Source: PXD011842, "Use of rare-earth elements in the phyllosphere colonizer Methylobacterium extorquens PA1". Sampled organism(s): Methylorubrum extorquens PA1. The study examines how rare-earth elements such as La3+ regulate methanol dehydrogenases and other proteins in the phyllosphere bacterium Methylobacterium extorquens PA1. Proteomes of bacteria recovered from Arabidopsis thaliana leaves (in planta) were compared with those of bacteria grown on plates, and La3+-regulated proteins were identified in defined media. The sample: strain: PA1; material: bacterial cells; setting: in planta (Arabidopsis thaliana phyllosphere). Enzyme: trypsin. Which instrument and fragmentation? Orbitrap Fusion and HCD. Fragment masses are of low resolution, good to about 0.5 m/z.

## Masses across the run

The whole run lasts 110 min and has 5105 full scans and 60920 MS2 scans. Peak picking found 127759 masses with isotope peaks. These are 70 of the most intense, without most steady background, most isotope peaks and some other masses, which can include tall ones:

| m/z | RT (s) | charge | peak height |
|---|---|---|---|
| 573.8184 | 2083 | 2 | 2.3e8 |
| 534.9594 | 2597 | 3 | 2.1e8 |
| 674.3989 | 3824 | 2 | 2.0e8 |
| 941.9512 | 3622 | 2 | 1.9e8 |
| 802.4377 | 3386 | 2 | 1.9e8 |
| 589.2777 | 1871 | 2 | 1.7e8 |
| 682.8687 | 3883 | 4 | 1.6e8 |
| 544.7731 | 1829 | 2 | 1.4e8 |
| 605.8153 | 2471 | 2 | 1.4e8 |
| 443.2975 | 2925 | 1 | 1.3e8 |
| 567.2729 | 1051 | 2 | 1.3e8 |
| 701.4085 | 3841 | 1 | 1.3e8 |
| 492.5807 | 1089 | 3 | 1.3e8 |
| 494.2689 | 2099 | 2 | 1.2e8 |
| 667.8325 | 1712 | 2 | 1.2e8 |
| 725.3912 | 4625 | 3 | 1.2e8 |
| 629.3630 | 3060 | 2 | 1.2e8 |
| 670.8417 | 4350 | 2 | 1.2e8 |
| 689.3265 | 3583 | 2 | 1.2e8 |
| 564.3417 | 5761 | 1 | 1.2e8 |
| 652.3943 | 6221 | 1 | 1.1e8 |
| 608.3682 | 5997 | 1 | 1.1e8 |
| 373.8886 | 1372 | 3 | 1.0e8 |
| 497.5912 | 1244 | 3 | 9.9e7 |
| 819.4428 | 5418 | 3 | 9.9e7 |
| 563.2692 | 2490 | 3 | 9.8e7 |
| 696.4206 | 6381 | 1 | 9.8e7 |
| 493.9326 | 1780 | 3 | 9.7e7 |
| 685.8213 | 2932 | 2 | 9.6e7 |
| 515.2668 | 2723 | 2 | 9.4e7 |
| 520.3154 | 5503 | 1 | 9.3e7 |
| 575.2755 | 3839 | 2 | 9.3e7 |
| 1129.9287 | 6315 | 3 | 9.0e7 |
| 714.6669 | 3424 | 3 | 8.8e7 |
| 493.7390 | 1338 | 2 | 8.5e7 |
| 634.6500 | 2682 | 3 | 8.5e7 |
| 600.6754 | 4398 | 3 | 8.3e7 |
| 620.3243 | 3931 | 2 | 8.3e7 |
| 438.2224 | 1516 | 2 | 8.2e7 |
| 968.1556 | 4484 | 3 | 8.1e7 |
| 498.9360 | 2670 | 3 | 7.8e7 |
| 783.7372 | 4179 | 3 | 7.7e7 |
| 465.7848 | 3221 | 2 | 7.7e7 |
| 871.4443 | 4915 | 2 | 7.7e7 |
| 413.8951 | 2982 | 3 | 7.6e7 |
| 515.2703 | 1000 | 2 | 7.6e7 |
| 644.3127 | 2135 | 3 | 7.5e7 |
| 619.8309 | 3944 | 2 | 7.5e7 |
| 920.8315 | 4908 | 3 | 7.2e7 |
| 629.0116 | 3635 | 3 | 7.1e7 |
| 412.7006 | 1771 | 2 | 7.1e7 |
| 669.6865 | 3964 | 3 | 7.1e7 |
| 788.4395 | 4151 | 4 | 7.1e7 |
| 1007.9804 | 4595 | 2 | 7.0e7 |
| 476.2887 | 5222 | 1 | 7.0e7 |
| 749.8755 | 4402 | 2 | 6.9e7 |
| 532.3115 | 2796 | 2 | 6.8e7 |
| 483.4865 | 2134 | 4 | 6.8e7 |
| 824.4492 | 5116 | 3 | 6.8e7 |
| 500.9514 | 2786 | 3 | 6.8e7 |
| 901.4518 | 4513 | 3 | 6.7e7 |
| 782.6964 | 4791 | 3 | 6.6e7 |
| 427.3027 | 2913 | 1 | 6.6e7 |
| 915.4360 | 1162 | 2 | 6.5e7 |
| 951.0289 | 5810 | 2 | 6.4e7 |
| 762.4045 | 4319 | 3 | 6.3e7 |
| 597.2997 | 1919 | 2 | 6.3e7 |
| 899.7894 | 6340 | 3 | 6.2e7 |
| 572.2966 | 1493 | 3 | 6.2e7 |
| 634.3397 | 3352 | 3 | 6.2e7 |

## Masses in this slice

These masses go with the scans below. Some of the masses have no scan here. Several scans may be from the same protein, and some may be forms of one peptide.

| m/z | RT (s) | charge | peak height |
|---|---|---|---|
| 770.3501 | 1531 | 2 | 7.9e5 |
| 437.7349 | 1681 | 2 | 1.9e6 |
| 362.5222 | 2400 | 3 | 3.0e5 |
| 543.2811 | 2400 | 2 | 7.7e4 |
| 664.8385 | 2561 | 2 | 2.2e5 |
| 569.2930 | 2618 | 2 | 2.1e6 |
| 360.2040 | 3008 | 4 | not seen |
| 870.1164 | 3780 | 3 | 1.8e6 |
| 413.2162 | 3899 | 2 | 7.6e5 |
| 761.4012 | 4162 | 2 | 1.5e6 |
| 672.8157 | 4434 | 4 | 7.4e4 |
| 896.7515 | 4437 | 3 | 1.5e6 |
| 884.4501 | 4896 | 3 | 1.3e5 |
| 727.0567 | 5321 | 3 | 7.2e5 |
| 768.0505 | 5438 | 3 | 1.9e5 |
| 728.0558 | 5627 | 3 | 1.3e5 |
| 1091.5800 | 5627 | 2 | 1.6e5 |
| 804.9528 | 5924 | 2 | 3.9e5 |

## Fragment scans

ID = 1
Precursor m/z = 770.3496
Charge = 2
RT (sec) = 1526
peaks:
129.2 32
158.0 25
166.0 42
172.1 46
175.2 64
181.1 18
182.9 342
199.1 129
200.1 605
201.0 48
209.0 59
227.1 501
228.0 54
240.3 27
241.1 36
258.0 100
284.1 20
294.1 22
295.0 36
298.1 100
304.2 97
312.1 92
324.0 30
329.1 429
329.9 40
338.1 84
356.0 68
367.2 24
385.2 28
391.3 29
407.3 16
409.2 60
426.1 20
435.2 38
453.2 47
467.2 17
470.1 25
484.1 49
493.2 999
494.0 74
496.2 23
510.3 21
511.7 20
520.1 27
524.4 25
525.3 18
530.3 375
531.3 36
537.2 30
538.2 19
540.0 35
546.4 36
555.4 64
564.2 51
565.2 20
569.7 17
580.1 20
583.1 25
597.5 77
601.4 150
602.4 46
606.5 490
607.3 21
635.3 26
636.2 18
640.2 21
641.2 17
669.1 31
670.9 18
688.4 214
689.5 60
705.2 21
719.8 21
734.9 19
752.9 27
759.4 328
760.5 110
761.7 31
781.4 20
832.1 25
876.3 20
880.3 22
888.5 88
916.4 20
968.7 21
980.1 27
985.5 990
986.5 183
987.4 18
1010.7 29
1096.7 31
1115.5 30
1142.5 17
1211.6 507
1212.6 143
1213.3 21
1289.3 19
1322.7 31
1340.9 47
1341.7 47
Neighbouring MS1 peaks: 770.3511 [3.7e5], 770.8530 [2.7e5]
What each peak is: 175.2 -> y(1); 304.2 -> y(2); 530.3 -> y(4); 601.4 -> y(5); 688.4 -> y(6); 759.4 -> y(7); 888.5 -> y(8); 985.5 -> y(9); 493.2 -> y(9)++; 1211.6 -> y(11); 606.5 -> y(11)++; 200.1 -> b(2); 329.1 -> b(3); 555.4 -> b(5); 781.4 -> b(7); 1322.7 -> y(12)-H2O; 312.1 -> b(3)-NH3; 409.2 -> b(4)-NH3; 537.2 -> b(5)-H2O; 635.3 -> b(6)-NH3; 172.1 -> a(2); 531.3 -> y(4) M+1; 602.4 -> y(5) M+1; 689.5 -> y(6) M+1; 760.5 -> y(7) M+1; 986.5 -> y(9) M+1; 1212.6 -> y(11) M+1
What it could be: {"AQEPEPEASAPEER": "confident, 99%"}

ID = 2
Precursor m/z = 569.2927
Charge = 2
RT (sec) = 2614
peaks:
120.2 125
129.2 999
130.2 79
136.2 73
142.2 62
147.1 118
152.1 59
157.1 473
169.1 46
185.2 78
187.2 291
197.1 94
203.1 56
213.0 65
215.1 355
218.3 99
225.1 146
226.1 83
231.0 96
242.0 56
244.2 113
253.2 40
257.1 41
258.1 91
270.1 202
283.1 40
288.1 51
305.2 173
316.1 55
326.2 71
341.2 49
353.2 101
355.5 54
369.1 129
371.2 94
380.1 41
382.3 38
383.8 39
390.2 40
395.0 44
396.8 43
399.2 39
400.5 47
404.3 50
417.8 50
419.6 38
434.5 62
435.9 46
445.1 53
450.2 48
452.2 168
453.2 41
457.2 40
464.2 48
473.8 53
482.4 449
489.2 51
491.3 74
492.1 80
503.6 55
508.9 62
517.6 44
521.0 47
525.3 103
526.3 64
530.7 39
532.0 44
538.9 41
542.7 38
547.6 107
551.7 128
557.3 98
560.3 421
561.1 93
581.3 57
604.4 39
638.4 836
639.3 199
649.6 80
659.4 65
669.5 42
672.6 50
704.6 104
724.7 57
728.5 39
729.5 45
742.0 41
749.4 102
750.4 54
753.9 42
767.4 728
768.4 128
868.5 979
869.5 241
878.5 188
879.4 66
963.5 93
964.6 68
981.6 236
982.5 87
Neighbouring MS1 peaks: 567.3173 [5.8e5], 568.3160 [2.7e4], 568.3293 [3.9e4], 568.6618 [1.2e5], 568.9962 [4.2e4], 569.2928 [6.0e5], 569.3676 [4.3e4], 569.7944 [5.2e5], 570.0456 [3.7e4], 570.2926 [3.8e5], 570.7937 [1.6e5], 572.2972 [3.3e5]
What each peak is: 147.1 -> y(1); 218.3 -> y(2); 305.2 -> y(3); 452.2 -> y(4); 581.3 -> y(5); 638.4 -> y(6); 767.4 -> y(7); 868.5 -> y(8); 981.6 -> y(9); 157.1 -> b(2); 270.1 -> b(3); 371.2 -> b(4); 557.3 -> b(6); 288.1 -> y(3)-NH3; 353.2 -> b(4)-H2O; 129.2 -> a(2); 482.4 -> b(5)-H2O or y(9)-H2O++; 963.5 -> y(9)-H2O or a(10); 560.3 -> p-H2O++; 120.2 -> imm. F; 453.2 -> y(4) M+1; 639.3 -> y(6) M+1; 768.4 -> y(7) M+1; 869.5 -> y(8) M+1; 982.5 -> y(9) M+1
What it could be: {"GVLTEGEFSAK": "confident, 99%"}

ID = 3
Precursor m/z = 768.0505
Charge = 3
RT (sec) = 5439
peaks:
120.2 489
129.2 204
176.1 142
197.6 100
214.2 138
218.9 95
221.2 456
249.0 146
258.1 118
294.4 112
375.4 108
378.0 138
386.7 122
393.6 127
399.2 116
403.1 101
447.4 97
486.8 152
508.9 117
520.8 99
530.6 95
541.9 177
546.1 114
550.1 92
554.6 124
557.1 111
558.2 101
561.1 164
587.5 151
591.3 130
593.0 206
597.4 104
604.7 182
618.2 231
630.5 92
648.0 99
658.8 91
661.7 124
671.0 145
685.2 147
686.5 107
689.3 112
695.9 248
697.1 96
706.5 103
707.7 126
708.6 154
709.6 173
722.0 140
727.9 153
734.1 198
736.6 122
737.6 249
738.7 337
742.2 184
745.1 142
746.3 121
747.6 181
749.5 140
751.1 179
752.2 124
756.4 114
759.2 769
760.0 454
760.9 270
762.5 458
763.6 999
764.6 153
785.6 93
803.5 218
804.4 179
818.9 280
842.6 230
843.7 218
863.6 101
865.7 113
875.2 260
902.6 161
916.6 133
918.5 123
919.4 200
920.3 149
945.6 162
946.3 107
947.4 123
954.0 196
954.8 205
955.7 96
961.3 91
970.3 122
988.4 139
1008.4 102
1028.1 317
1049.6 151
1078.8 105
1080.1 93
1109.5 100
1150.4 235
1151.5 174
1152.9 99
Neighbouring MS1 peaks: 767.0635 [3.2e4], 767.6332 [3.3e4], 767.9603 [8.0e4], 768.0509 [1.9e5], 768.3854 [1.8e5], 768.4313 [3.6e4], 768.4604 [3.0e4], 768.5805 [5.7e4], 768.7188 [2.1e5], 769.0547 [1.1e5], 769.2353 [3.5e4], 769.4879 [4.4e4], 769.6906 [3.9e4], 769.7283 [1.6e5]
What each peak is: 561.1 -> y(5); 618.2 -> y(6); 689.3 -> y(7); 803.5 -> y(8); 1049.6 -> y(10); 1150.4 -> y(11); 875.2 -> y(16)++; 918.5 -> y(17)++; 954.0 -> y(18)++; 249.0 -> b(2); 221.2 -> a(2); 120.2 -> imm. F; 1151.5 -> y(11) M+1
What it could be: {"FTFASLDELKTFVNAGGEEAR": "confident, 99%"}

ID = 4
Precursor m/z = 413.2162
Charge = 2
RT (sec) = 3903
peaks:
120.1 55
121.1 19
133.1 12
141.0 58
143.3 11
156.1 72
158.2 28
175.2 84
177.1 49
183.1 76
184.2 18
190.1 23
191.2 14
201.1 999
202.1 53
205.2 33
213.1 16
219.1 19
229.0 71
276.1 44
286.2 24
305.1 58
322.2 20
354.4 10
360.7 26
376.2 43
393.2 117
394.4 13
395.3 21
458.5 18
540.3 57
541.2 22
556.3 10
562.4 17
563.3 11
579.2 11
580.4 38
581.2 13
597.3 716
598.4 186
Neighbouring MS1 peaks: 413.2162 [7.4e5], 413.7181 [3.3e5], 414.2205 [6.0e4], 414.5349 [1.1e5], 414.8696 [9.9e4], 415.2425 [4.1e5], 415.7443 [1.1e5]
What each peak is: 175.2 -> y(1); 393.2 -> y(3); 540.3 -> y(4); 597.3 -> y(5); 229.0 -> b(2); 286.2 -> b(3); 158.2 -> y(1)-NH3; 305.1 -> y(2)-NH3; 376.2 -> y(3)-NH3; 201.1 -> a(2); 120.1 -> imm. F; 394.4 -> y(3) M+1; 541.2 -> y(4) M+1; 598.4 -> y(5) M+1
What it could be: {"DIGFAFR": "confident, 99%"}

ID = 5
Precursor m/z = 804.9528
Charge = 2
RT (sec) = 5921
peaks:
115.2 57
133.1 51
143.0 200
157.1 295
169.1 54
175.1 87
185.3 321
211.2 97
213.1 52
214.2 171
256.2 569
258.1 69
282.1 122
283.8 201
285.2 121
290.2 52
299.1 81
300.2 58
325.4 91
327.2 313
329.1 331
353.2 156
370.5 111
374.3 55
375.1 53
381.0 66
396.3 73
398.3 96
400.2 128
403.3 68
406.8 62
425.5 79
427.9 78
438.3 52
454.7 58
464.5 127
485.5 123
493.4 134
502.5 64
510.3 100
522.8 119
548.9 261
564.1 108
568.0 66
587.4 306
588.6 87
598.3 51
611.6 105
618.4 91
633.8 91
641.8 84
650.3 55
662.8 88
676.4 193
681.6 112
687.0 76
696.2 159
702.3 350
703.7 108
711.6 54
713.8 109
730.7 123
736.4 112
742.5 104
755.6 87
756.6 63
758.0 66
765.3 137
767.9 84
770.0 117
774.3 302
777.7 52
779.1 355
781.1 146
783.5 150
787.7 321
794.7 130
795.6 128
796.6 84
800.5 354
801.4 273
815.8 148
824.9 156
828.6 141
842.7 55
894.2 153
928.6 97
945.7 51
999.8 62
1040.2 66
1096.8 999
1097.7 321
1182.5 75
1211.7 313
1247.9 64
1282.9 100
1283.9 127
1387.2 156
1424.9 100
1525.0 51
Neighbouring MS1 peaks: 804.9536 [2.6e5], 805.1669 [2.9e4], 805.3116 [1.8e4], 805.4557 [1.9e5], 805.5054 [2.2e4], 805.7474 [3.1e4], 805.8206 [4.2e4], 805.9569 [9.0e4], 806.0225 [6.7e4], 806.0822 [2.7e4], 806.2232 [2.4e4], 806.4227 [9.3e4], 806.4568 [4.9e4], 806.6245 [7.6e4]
What each peak is: 175.1 -> y(1); 290.2 -> y(2); 403.3 -> y(3); 587.4 -> y(5); 702.3 -> y(6); 928.6 -> y(8); 999.8 -> y(9); 1096.8 -> y(10); 548.9 -> y(10)++; 1211.7 -> y(11); 1282.9 -> y(12); 641.8 -> y(12)++; 1424.9 -> y(14); 185.3 -> b(2); 256.2 -> b(3); 327.2 -> b(4); 398.3 -> b(5); 681.6 -> b(8); 794.7 -> b(9); 299.1 -> a(4); 485.5 -> a(6); 157.1 -> a(2) or y(1)-H2O; 588.6 -> y(5) M+1; 1097.7 -> y(10) M+1
What it could be: {"ALAAADPALLDALLDR": "confident, 99%"}

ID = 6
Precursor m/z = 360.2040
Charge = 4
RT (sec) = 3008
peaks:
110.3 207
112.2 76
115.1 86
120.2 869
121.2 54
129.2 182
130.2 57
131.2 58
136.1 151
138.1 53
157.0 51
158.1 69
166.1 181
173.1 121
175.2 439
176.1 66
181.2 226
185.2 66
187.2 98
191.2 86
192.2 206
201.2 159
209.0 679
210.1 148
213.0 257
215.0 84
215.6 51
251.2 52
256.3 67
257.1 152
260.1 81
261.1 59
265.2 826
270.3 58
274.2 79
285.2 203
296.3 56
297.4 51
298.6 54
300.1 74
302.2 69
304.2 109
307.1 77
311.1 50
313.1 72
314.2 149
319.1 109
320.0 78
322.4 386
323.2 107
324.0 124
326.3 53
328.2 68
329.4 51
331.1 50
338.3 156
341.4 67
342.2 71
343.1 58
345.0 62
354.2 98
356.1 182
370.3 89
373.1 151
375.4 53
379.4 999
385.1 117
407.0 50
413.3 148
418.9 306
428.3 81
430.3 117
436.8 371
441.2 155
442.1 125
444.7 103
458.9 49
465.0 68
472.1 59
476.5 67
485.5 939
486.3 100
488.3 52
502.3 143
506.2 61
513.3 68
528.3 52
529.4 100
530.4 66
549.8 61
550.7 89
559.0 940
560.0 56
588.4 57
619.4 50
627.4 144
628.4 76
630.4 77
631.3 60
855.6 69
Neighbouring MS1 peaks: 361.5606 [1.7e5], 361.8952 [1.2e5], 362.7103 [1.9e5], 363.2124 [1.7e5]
What each peak is: 175.2 -> y(1); 331.1 -> y(2); 166.1 -> y(2)++; 430.3 -> y(3); 529.4 -> y(4); 265.2 -> y(4)++; 379.4 -> y(6)++; 436.8 -> y(7)++; 485.5 -> y(8)++; 559.0 -> y(9)++; 373.1 -> y(9)+++; 418.9 -> y(10)+++; 185.2 -> b(2); 322.4 -> b(3); 314.2 -> y(2)-NH3; 304.2 -> b(3)-H2O; 627.4 -> y(10)++ or y(5)-NH3; 110.3 -> imm. H; 120.2 -> imm. F
What it could be: {"LAHFPDLDVVRR": "confident, 99%"}

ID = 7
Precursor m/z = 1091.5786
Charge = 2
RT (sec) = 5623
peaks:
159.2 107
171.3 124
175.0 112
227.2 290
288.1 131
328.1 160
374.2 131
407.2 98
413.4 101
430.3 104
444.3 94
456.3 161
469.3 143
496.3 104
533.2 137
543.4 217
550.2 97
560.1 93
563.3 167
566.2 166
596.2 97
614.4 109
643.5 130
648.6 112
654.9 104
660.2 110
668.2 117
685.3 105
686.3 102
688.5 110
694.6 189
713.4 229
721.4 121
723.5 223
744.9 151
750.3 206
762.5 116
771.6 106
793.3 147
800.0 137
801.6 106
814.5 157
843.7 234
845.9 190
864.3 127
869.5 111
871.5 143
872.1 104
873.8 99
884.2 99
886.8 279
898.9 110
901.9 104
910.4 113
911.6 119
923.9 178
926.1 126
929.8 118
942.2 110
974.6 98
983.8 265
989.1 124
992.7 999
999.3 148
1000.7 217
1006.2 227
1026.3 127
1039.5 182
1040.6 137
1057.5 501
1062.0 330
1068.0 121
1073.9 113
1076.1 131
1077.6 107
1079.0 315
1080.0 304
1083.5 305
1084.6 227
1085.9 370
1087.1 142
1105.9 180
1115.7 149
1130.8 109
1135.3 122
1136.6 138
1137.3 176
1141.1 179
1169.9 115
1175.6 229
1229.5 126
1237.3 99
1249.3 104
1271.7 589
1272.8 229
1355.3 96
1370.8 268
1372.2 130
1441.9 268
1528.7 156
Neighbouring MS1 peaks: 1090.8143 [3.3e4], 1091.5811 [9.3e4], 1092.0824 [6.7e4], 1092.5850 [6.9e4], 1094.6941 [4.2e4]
What each peak is: 430.3 -> y(4); 543.4 -> y(5); 814.5 -> y(8); 1000.7 -> y(9); 1115.7 -> y(10); 1271.7 -> y(12); 1370.8 -> y(13); 1441.9 -> y(14); 721.4 -> y(14)++; 1528.7 -> y(15); 992.7 -> y(20)++; 911.6 -> b(10); 171.3 -> a(2); 713.4 -> a(8); 1083.5 -> p-NH3++; 159.2 -> imm. W; 1272.8 -> y(12) M+1
What it could be: {"VVPETGASAVGVDWGVDLAALR": "confident, 99%"}

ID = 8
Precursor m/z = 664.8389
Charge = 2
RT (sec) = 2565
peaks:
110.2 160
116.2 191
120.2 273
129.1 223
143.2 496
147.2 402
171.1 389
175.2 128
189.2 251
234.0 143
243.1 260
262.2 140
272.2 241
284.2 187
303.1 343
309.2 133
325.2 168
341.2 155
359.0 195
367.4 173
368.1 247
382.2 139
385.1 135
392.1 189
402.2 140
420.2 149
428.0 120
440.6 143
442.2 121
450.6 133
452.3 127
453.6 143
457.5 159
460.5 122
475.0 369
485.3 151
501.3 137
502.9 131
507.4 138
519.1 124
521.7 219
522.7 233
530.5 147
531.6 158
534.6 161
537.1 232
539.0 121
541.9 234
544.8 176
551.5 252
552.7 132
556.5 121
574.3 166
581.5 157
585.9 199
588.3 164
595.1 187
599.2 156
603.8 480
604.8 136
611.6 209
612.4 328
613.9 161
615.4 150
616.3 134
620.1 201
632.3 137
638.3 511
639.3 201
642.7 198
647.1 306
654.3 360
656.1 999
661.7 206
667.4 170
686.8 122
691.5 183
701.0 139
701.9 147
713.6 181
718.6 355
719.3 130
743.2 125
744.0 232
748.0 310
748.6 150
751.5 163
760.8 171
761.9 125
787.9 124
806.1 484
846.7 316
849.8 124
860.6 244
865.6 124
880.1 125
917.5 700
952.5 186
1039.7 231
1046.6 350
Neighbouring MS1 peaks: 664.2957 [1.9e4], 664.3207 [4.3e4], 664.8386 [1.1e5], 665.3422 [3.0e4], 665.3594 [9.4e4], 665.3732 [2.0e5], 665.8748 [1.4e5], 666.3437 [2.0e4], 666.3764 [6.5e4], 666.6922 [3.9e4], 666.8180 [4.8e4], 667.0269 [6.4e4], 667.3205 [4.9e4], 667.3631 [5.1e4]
What each peak is: 147.2 -> y(1); 234.0 -> y(2); 452.3 -> y(4); 551.5 -> y(5); 638.3 -> y(6); 751.5 -> y(7); 865.6 -> y(8); 952.5 -> y(9); 1039.7 -> y(10); 189.2 -> b(2); 691.5 -> b(7); 129.1 -> y(1)-H2O; 171.1 -> b(2)-H2O; 272.2 -> b(3)-H2O; 262.2 -> a(3); 656.1 -> p-H2O++; 120.2 -> imm. F; 639.3 -> y(6) M+1
What it could be: {"STTSSNLSVAFSK": "confident, 99%"}

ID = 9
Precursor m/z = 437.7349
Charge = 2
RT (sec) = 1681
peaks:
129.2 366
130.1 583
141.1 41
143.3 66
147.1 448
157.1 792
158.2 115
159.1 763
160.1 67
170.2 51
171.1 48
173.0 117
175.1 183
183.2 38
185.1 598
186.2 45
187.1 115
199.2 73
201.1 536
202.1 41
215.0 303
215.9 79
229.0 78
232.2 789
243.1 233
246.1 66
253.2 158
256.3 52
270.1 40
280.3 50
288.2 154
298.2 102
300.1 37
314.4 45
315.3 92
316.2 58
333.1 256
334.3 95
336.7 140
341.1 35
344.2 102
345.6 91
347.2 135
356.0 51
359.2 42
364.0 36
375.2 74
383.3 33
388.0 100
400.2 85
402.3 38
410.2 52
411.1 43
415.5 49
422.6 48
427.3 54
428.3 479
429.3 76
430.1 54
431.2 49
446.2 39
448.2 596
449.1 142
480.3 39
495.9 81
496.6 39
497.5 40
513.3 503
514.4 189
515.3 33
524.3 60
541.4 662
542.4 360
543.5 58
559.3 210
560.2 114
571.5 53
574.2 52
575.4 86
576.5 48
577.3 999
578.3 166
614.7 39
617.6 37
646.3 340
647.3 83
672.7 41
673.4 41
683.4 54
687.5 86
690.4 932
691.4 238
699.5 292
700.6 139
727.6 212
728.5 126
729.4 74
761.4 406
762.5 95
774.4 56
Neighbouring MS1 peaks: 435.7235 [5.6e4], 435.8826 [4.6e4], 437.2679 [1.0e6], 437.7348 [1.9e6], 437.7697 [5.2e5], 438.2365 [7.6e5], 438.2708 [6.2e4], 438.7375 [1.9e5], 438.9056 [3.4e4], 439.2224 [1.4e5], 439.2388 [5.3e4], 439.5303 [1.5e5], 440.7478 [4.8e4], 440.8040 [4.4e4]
What each peak is: 175.1 -> y(1); 232.2 -> y(2); 347.2 -> y(3); 448.2 -> y(4); 577.3 -> y(5); 690.4 -> y(6); 761.4 -> y(7); 185.1 -> b(2); 298.2 -> b(3); 427.3 -> b(4); 559.3 -> y(5)-H2O; 157.1 -> a(2) or y(1)-H2O; 449.1 -> y(4) M+1; 578.3 -> y(5) M+1; 691.4 -> y(6) M+1; 762.5 -> y(7) M+1
What it could be: {"LAIETDGR": "confident, 99%"}

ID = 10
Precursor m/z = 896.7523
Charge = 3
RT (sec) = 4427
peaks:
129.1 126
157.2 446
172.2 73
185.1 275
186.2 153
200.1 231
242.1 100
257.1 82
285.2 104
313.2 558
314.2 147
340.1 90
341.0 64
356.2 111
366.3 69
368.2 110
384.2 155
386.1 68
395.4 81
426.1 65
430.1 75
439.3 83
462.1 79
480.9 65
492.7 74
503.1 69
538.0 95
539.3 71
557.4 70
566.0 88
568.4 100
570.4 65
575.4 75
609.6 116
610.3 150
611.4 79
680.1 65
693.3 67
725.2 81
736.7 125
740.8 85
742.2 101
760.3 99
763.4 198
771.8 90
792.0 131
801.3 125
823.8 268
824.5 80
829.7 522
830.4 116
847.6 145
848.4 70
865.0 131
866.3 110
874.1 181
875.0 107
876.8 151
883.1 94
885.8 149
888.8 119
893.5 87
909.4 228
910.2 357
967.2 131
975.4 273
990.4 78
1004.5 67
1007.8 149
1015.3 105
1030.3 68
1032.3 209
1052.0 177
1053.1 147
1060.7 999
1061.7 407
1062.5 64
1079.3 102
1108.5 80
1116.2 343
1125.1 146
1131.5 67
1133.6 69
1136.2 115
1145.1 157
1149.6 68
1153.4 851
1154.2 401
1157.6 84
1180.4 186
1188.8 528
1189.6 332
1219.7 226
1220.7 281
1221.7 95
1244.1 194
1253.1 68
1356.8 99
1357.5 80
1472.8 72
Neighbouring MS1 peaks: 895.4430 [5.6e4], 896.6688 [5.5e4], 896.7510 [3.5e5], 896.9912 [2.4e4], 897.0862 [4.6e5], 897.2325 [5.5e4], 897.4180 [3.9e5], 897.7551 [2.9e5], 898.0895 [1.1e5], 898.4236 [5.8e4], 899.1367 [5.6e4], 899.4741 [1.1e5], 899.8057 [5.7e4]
What each peak is: 1219.7 -> y(11); 610.3 -> y(11)++; 1356.8 -> y(12); 736.7 -> y(13)++; 874.1 -> y(15)++; 909.4 -> y(16)++; 975.4 -> y(17)++; 1032.3 -> y(18)++; 1060.7 -> y(19)++; 1153.4 -> y(21)++; 1188.8 -> y(22)++; 185.1 -> b(2); 313.2 -> b(3); 384.2 -> b(4); 609.6 -> b(12)++; 430.1 -> y(3)-H2O; 990.4 -> y(9)-NH3; 366.3 -> b(4)-H2O; 356.2 -> a(4); 157.2 -> a(2) or y(1)-H2O; 285.2 -> a(3) or b(6)++
What it could be: {"ALQAGQGNMAQFDHPDLGGFGQWSR": "confident, 99%"}

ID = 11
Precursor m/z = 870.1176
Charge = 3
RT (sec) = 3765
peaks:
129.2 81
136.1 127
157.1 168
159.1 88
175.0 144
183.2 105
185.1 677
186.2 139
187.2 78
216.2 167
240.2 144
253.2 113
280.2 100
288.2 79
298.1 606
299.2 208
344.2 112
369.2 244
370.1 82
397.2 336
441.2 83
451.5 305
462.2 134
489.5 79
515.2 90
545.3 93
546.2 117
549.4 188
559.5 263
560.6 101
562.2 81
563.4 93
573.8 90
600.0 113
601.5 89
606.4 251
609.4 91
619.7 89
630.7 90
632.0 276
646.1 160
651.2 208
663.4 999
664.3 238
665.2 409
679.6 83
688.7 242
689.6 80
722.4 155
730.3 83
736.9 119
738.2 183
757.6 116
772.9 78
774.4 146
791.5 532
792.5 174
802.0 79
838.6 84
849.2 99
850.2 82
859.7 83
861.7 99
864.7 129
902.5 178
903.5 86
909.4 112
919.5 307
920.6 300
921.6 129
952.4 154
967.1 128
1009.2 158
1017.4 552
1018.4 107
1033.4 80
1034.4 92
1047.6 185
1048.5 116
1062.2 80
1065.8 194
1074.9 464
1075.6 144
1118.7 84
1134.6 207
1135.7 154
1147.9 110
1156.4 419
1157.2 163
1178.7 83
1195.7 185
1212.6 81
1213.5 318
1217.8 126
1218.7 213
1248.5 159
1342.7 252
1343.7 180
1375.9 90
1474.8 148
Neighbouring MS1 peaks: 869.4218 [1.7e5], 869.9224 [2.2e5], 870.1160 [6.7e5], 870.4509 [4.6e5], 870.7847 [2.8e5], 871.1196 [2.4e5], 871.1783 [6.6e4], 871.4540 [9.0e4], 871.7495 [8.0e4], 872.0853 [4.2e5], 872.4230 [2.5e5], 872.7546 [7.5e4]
What each peak is: 175.0 -> y(1); 288.2 -> y(2); 462.2 -> y(4); 549.4 -> y(5); 606.4 -> y(6); 663.4 -> y(7); 791.5 -> y(8); 919.5 -> y(9); 1047.6 -> y(10); 1134.6 -> y(11); 646.1 -> y(13)++; 1017.4 -> y(20)++; 1074.9 -> y(21)++; 1156.4 -> y(22)++; 1212.6 -> y(23)++; 1248.5 -> y(24)++; 185.1 -> b(2); 298.1 -> b(3); 1118.7 -> b(10); 609.4 -> b(11)++; 1375.9 -> b(13); 688.7 -> b(13)++; 1474.8 -> b(14); 738.2 -> b(14)++; 909.4 -> b(17)++; 774.4 -> y(8)-NH3; 280.2 -> b(3)-H2O; 157.1 -> a(2) or y(1)-H2O; 1217.8 -> b(11) or b(24)++; 136.1 -> imm. Y; 664.3 -> y(7) M+1; 792.5 -> y(8) M+1; 1048.5 -> y(10) M+1; 1135.7 -> y(11) M+1
What it could be: {"LALYDTGDRLVTGVSQQQGGSSSLR": "confident, 99%"}

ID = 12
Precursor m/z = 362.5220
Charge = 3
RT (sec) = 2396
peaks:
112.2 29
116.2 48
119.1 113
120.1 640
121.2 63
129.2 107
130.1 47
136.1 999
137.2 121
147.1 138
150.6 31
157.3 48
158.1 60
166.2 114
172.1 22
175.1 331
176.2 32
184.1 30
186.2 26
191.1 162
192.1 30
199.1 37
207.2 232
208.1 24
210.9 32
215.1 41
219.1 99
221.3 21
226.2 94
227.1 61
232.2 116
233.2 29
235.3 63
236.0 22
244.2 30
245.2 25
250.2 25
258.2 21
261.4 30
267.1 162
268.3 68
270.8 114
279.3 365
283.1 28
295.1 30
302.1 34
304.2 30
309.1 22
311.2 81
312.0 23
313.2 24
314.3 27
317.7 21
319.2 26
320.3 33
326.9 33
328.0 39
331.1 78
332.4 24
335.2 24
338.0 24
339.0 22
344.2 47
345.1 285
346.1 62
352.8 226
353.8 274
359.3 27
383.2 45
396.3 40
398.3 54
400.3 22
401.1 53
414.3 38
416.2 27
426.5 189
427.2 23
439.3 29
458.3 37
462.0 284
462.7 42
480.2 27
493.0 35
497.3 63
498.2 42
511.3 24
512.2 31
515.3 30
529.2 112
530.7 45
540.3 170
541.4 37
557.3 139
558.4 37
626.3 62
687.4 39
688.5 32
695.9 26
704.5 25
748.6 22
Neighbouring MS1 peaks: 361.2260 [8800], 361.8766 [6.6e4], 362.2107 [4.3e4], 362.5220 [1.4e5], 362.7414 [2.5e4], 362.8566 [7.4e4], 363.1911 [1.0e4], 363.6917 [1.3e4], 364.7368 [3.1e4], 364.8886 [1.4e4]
What each peak is: 175.1 -> y(1); 331.1 -> y(2); 166.2 -> y(2)++; 557.3 -> y(4); 279.3 -> y(4)++; 352.8 -> y(5)++; 426.5 -> y(6)++; 462.0 -> y(7)++; 529.2 -> b(4); 626.3 -> b(5); 540.3 -> y(4)-NH3; 207.2 -> a(2); 120.1 -> imm. F; 136.1 -> imm. Y; 541.4 -> y(4)-NH3 M+1; 558.4 -> y(4) M+1
What it could be: {"YAFFPERR": "confident, 99%"}

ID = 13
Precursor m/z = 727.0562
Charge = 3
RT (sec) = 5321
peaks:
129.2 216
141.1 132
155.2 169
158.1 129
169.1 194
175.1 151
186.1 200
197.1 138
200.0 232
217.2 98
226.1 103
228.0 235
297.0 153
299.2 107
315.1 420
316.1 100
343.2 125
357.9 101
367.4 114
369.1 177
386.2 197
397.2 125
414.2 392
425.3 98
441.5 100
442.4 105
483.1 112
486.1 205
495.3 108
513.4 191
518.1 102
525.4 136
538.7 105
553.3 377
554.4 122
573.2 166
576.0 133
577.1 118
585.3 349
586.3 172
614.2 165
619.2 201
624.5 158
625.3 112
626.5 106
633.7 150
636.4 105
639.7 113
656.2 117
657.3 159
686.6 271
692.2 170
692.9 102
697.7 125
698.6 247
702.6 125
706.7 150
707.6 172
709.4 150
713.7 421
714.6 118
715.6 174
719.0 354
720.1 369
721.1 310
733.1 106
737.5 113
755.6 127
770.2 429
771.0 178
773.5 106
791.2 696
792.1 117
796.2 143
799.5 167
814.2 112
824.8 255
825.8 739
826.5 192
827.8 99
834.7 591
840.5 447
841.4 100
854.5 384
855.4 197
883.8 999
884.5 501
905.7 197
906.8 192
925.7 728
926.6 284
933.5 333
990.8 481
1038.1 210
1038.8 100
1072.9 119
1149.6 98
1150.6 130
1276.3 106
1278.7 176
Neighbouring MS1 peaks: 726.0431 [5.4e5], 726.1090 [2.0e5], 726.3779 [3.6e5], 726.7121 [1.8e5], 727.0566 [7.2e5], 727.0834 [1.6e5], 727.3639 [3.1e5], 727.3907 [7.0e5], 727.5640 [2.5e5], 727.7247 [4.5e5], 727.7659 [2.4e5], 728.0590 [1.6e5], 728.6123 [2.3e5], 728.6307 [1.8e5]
What each peak is: 175.1 -> y(1); 585.3 -> y(5); 854.5 -> y(8); 925.7 -> y(9); 1149.6 -> y(11); 1278.7 -> y(12); 713.7 -> y(13)++; 770.2 -> y(14)++; 883.8 -> y(16)++; 990.8 -> y(18)++; 129.2 -> b(2); 315.1 -> b(4); 414.2 -> b(5); 495.3 -> b(6)-H2O; 386.2 -> a(5); 158.1 -> y(1)-NH3 or b(4)++; 586.3 -> y(5) M+1; 855.4 -> y(8) M+1; 926.6 -> y(9) M+1
What it could be: {"AGADVVQIFESHAGVLPALER": "confident, 99%"}

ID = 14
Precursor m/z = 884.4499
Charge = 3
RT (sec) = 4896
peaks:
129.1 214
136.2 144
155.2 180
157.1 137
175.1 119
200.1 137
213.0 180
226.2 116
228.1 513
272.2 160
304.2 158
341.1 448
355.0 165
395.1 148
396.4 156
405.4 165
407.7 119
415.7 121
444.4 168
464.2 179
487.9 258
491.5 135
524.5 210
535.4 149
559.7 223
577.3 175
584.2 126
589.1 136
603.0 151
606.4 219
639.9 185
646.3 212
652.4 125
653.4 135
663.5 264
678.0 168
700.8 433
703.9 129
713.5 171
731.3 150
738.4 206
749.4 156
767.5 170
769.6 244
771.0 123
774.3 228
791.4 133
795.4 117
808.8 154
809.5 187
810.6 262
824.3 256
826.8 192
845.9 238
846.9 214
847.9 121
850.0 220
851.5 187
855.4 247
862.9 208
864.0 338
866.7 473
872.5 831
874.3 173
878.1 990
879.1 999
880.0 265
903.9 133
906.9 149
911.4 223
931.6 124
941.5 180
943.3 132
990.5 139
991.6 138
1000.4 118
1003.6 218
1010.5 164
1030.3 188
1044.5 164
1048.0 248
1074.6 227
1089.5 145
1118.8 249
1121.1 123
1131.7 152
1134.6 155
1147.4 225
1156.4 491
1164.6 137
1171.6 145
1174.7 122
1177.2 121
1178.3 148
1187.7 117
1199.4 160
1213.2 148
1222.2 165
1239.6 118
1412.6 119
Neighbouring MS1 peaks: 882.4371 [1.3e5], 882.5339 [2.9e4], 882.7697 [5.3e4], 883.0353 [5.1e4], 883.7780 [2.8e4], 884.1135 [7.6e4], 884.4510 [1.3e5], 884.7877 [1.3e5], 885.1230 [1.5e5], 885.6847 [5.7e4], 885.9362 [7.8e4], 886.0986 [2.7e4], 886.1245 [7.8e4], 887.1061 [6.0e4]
Against scan 11, the neutral mass is about 43.00 Da heavier. Shared peaks include scan 11's y(1), y(6), y(7), y(8), y(11), y(21)++ and y(22)++. Moved by the same mass: that scan's b(2) to 228.1, b(3) to 341.1.
What each peak is: 175.1 -> y(1); 606.4 -> y(6); 663.5 -> y(7); 791.4 -> y(8); 1134.6 -> y(11); 1074.6 -> y(21)++; 1156.4 -> y(22)++; 228.1 -> b(2); 341.1 -> b(3); 866.7 -> b(16)++; 129.1 -> a(1); 200.1 -> a(2); 157.1 -> b(1) or y(1)-H2O; 646.3 -> y(13)++ or y(7)-NH3; 136.2 -> imm. Y
What it could be: {"(+43.01)-LALYDTGDRLVTGVSQQQGGSSSLR": "probable, 90%"}

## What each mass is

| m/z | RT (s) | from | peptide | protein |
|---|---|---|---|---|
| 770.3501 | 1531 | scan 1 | AQEPEPEASAPEER | Uncharacterized protein (A0AAX3WAZ2) |
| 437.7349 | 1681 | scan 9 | LAIETDGR | SHOCT domain-containing protein (A0A2N9APB2) |
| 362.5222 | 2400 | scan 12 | YAFFPERR | SHOCT domain-containing protein (A0A2N9APB2) |
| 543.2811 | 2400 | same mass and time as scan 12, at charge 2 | YAFFPERR | SHOCT domain-containing protein (A0A2N9APB2) |
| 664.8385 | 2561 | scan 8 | STTSSNLSVAFSK | bchL |
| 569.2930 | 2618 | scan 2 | GVLTEGEFSAK | SHOCT domain-containing protein (A0A2N9APB2) |
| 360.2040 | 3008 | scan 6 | LAHFPDLDVVRR | bchL |
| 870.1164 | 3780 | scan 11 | LALYDTGDRLVTGVSQQQGGSSSLR | SHOCT domain-containing protein (A0A2N9APB2) |
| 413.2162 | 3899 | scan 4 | DIGFAFR | cobS |
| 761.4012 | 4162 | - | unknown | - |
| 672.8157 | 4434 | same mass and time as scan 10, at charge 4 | ALQAGQGNMAQFDHPDLGGFGQWSR | SHOCT domain-containing protein (A0A2N9APB2) |
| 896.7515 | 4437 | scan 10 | ALQAGQGNMAQFDHPDLGGFGQWSR | SHOCT domain-containing protein (A0A2N9APB2) |
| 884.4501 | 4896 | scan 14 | (+43.01)-LALYDTGDRLVTGVSQQQGGSSSLR | SHOCT domain-containing protein (A0A2N9APB2) |
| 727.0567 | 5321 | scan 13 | AGADVVQIFESHAGVLPALER | hemE |
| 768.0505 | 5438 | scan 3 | FTFASLDELKTFVNAGGEEAR | Uncharacterized protein (A0AAX3WAZ2) |
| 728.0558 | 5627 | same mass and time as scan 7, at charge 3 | VVPETGASAVGVDWGVDLAALR | hemE |
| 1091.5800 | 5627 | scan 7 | VVPETGASAVGVDWGVDLAALR | hemE |
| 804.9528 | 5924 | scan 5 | ALAAADPALLDALLDR | hemE |

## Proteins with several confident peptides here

- Scans 1 and 3: 2 peptides of Uncharacterized protein (KEC54_18175, A0AAX3WAZ2, Methylorubrum extorquens). These scans cover residues 262-275 and 305-325 of its 328 residues.
- Scans 2, 9, 10, 11, 12 and 14: 5 peptides of SHOCT domain-containing protein (TK0001_2605, A0A2N9APB2, Methylorubrum extorquens). These scans cover residues 32-56, 118-125, 127-159 and 248-258 of its 266 residues.
- Scans 5, 7 and 13: 3 peptides of Uroporphyrinogen decarboxylase (hemE, A0AAX3WLZ1, Methylorubrum extorquens). These scans cover residues 177-192, 207-227 and 280-301 of its 370 residues.
- Scans 6 and 8: 2 peptides of Light-independent protochlorophyllide reductase iron-sulfur ATP-binding protein (bchL, A9W9E2, Methylorubrum extorquens). These scans cover residues 45-57 and 231-242 of its 297 residues.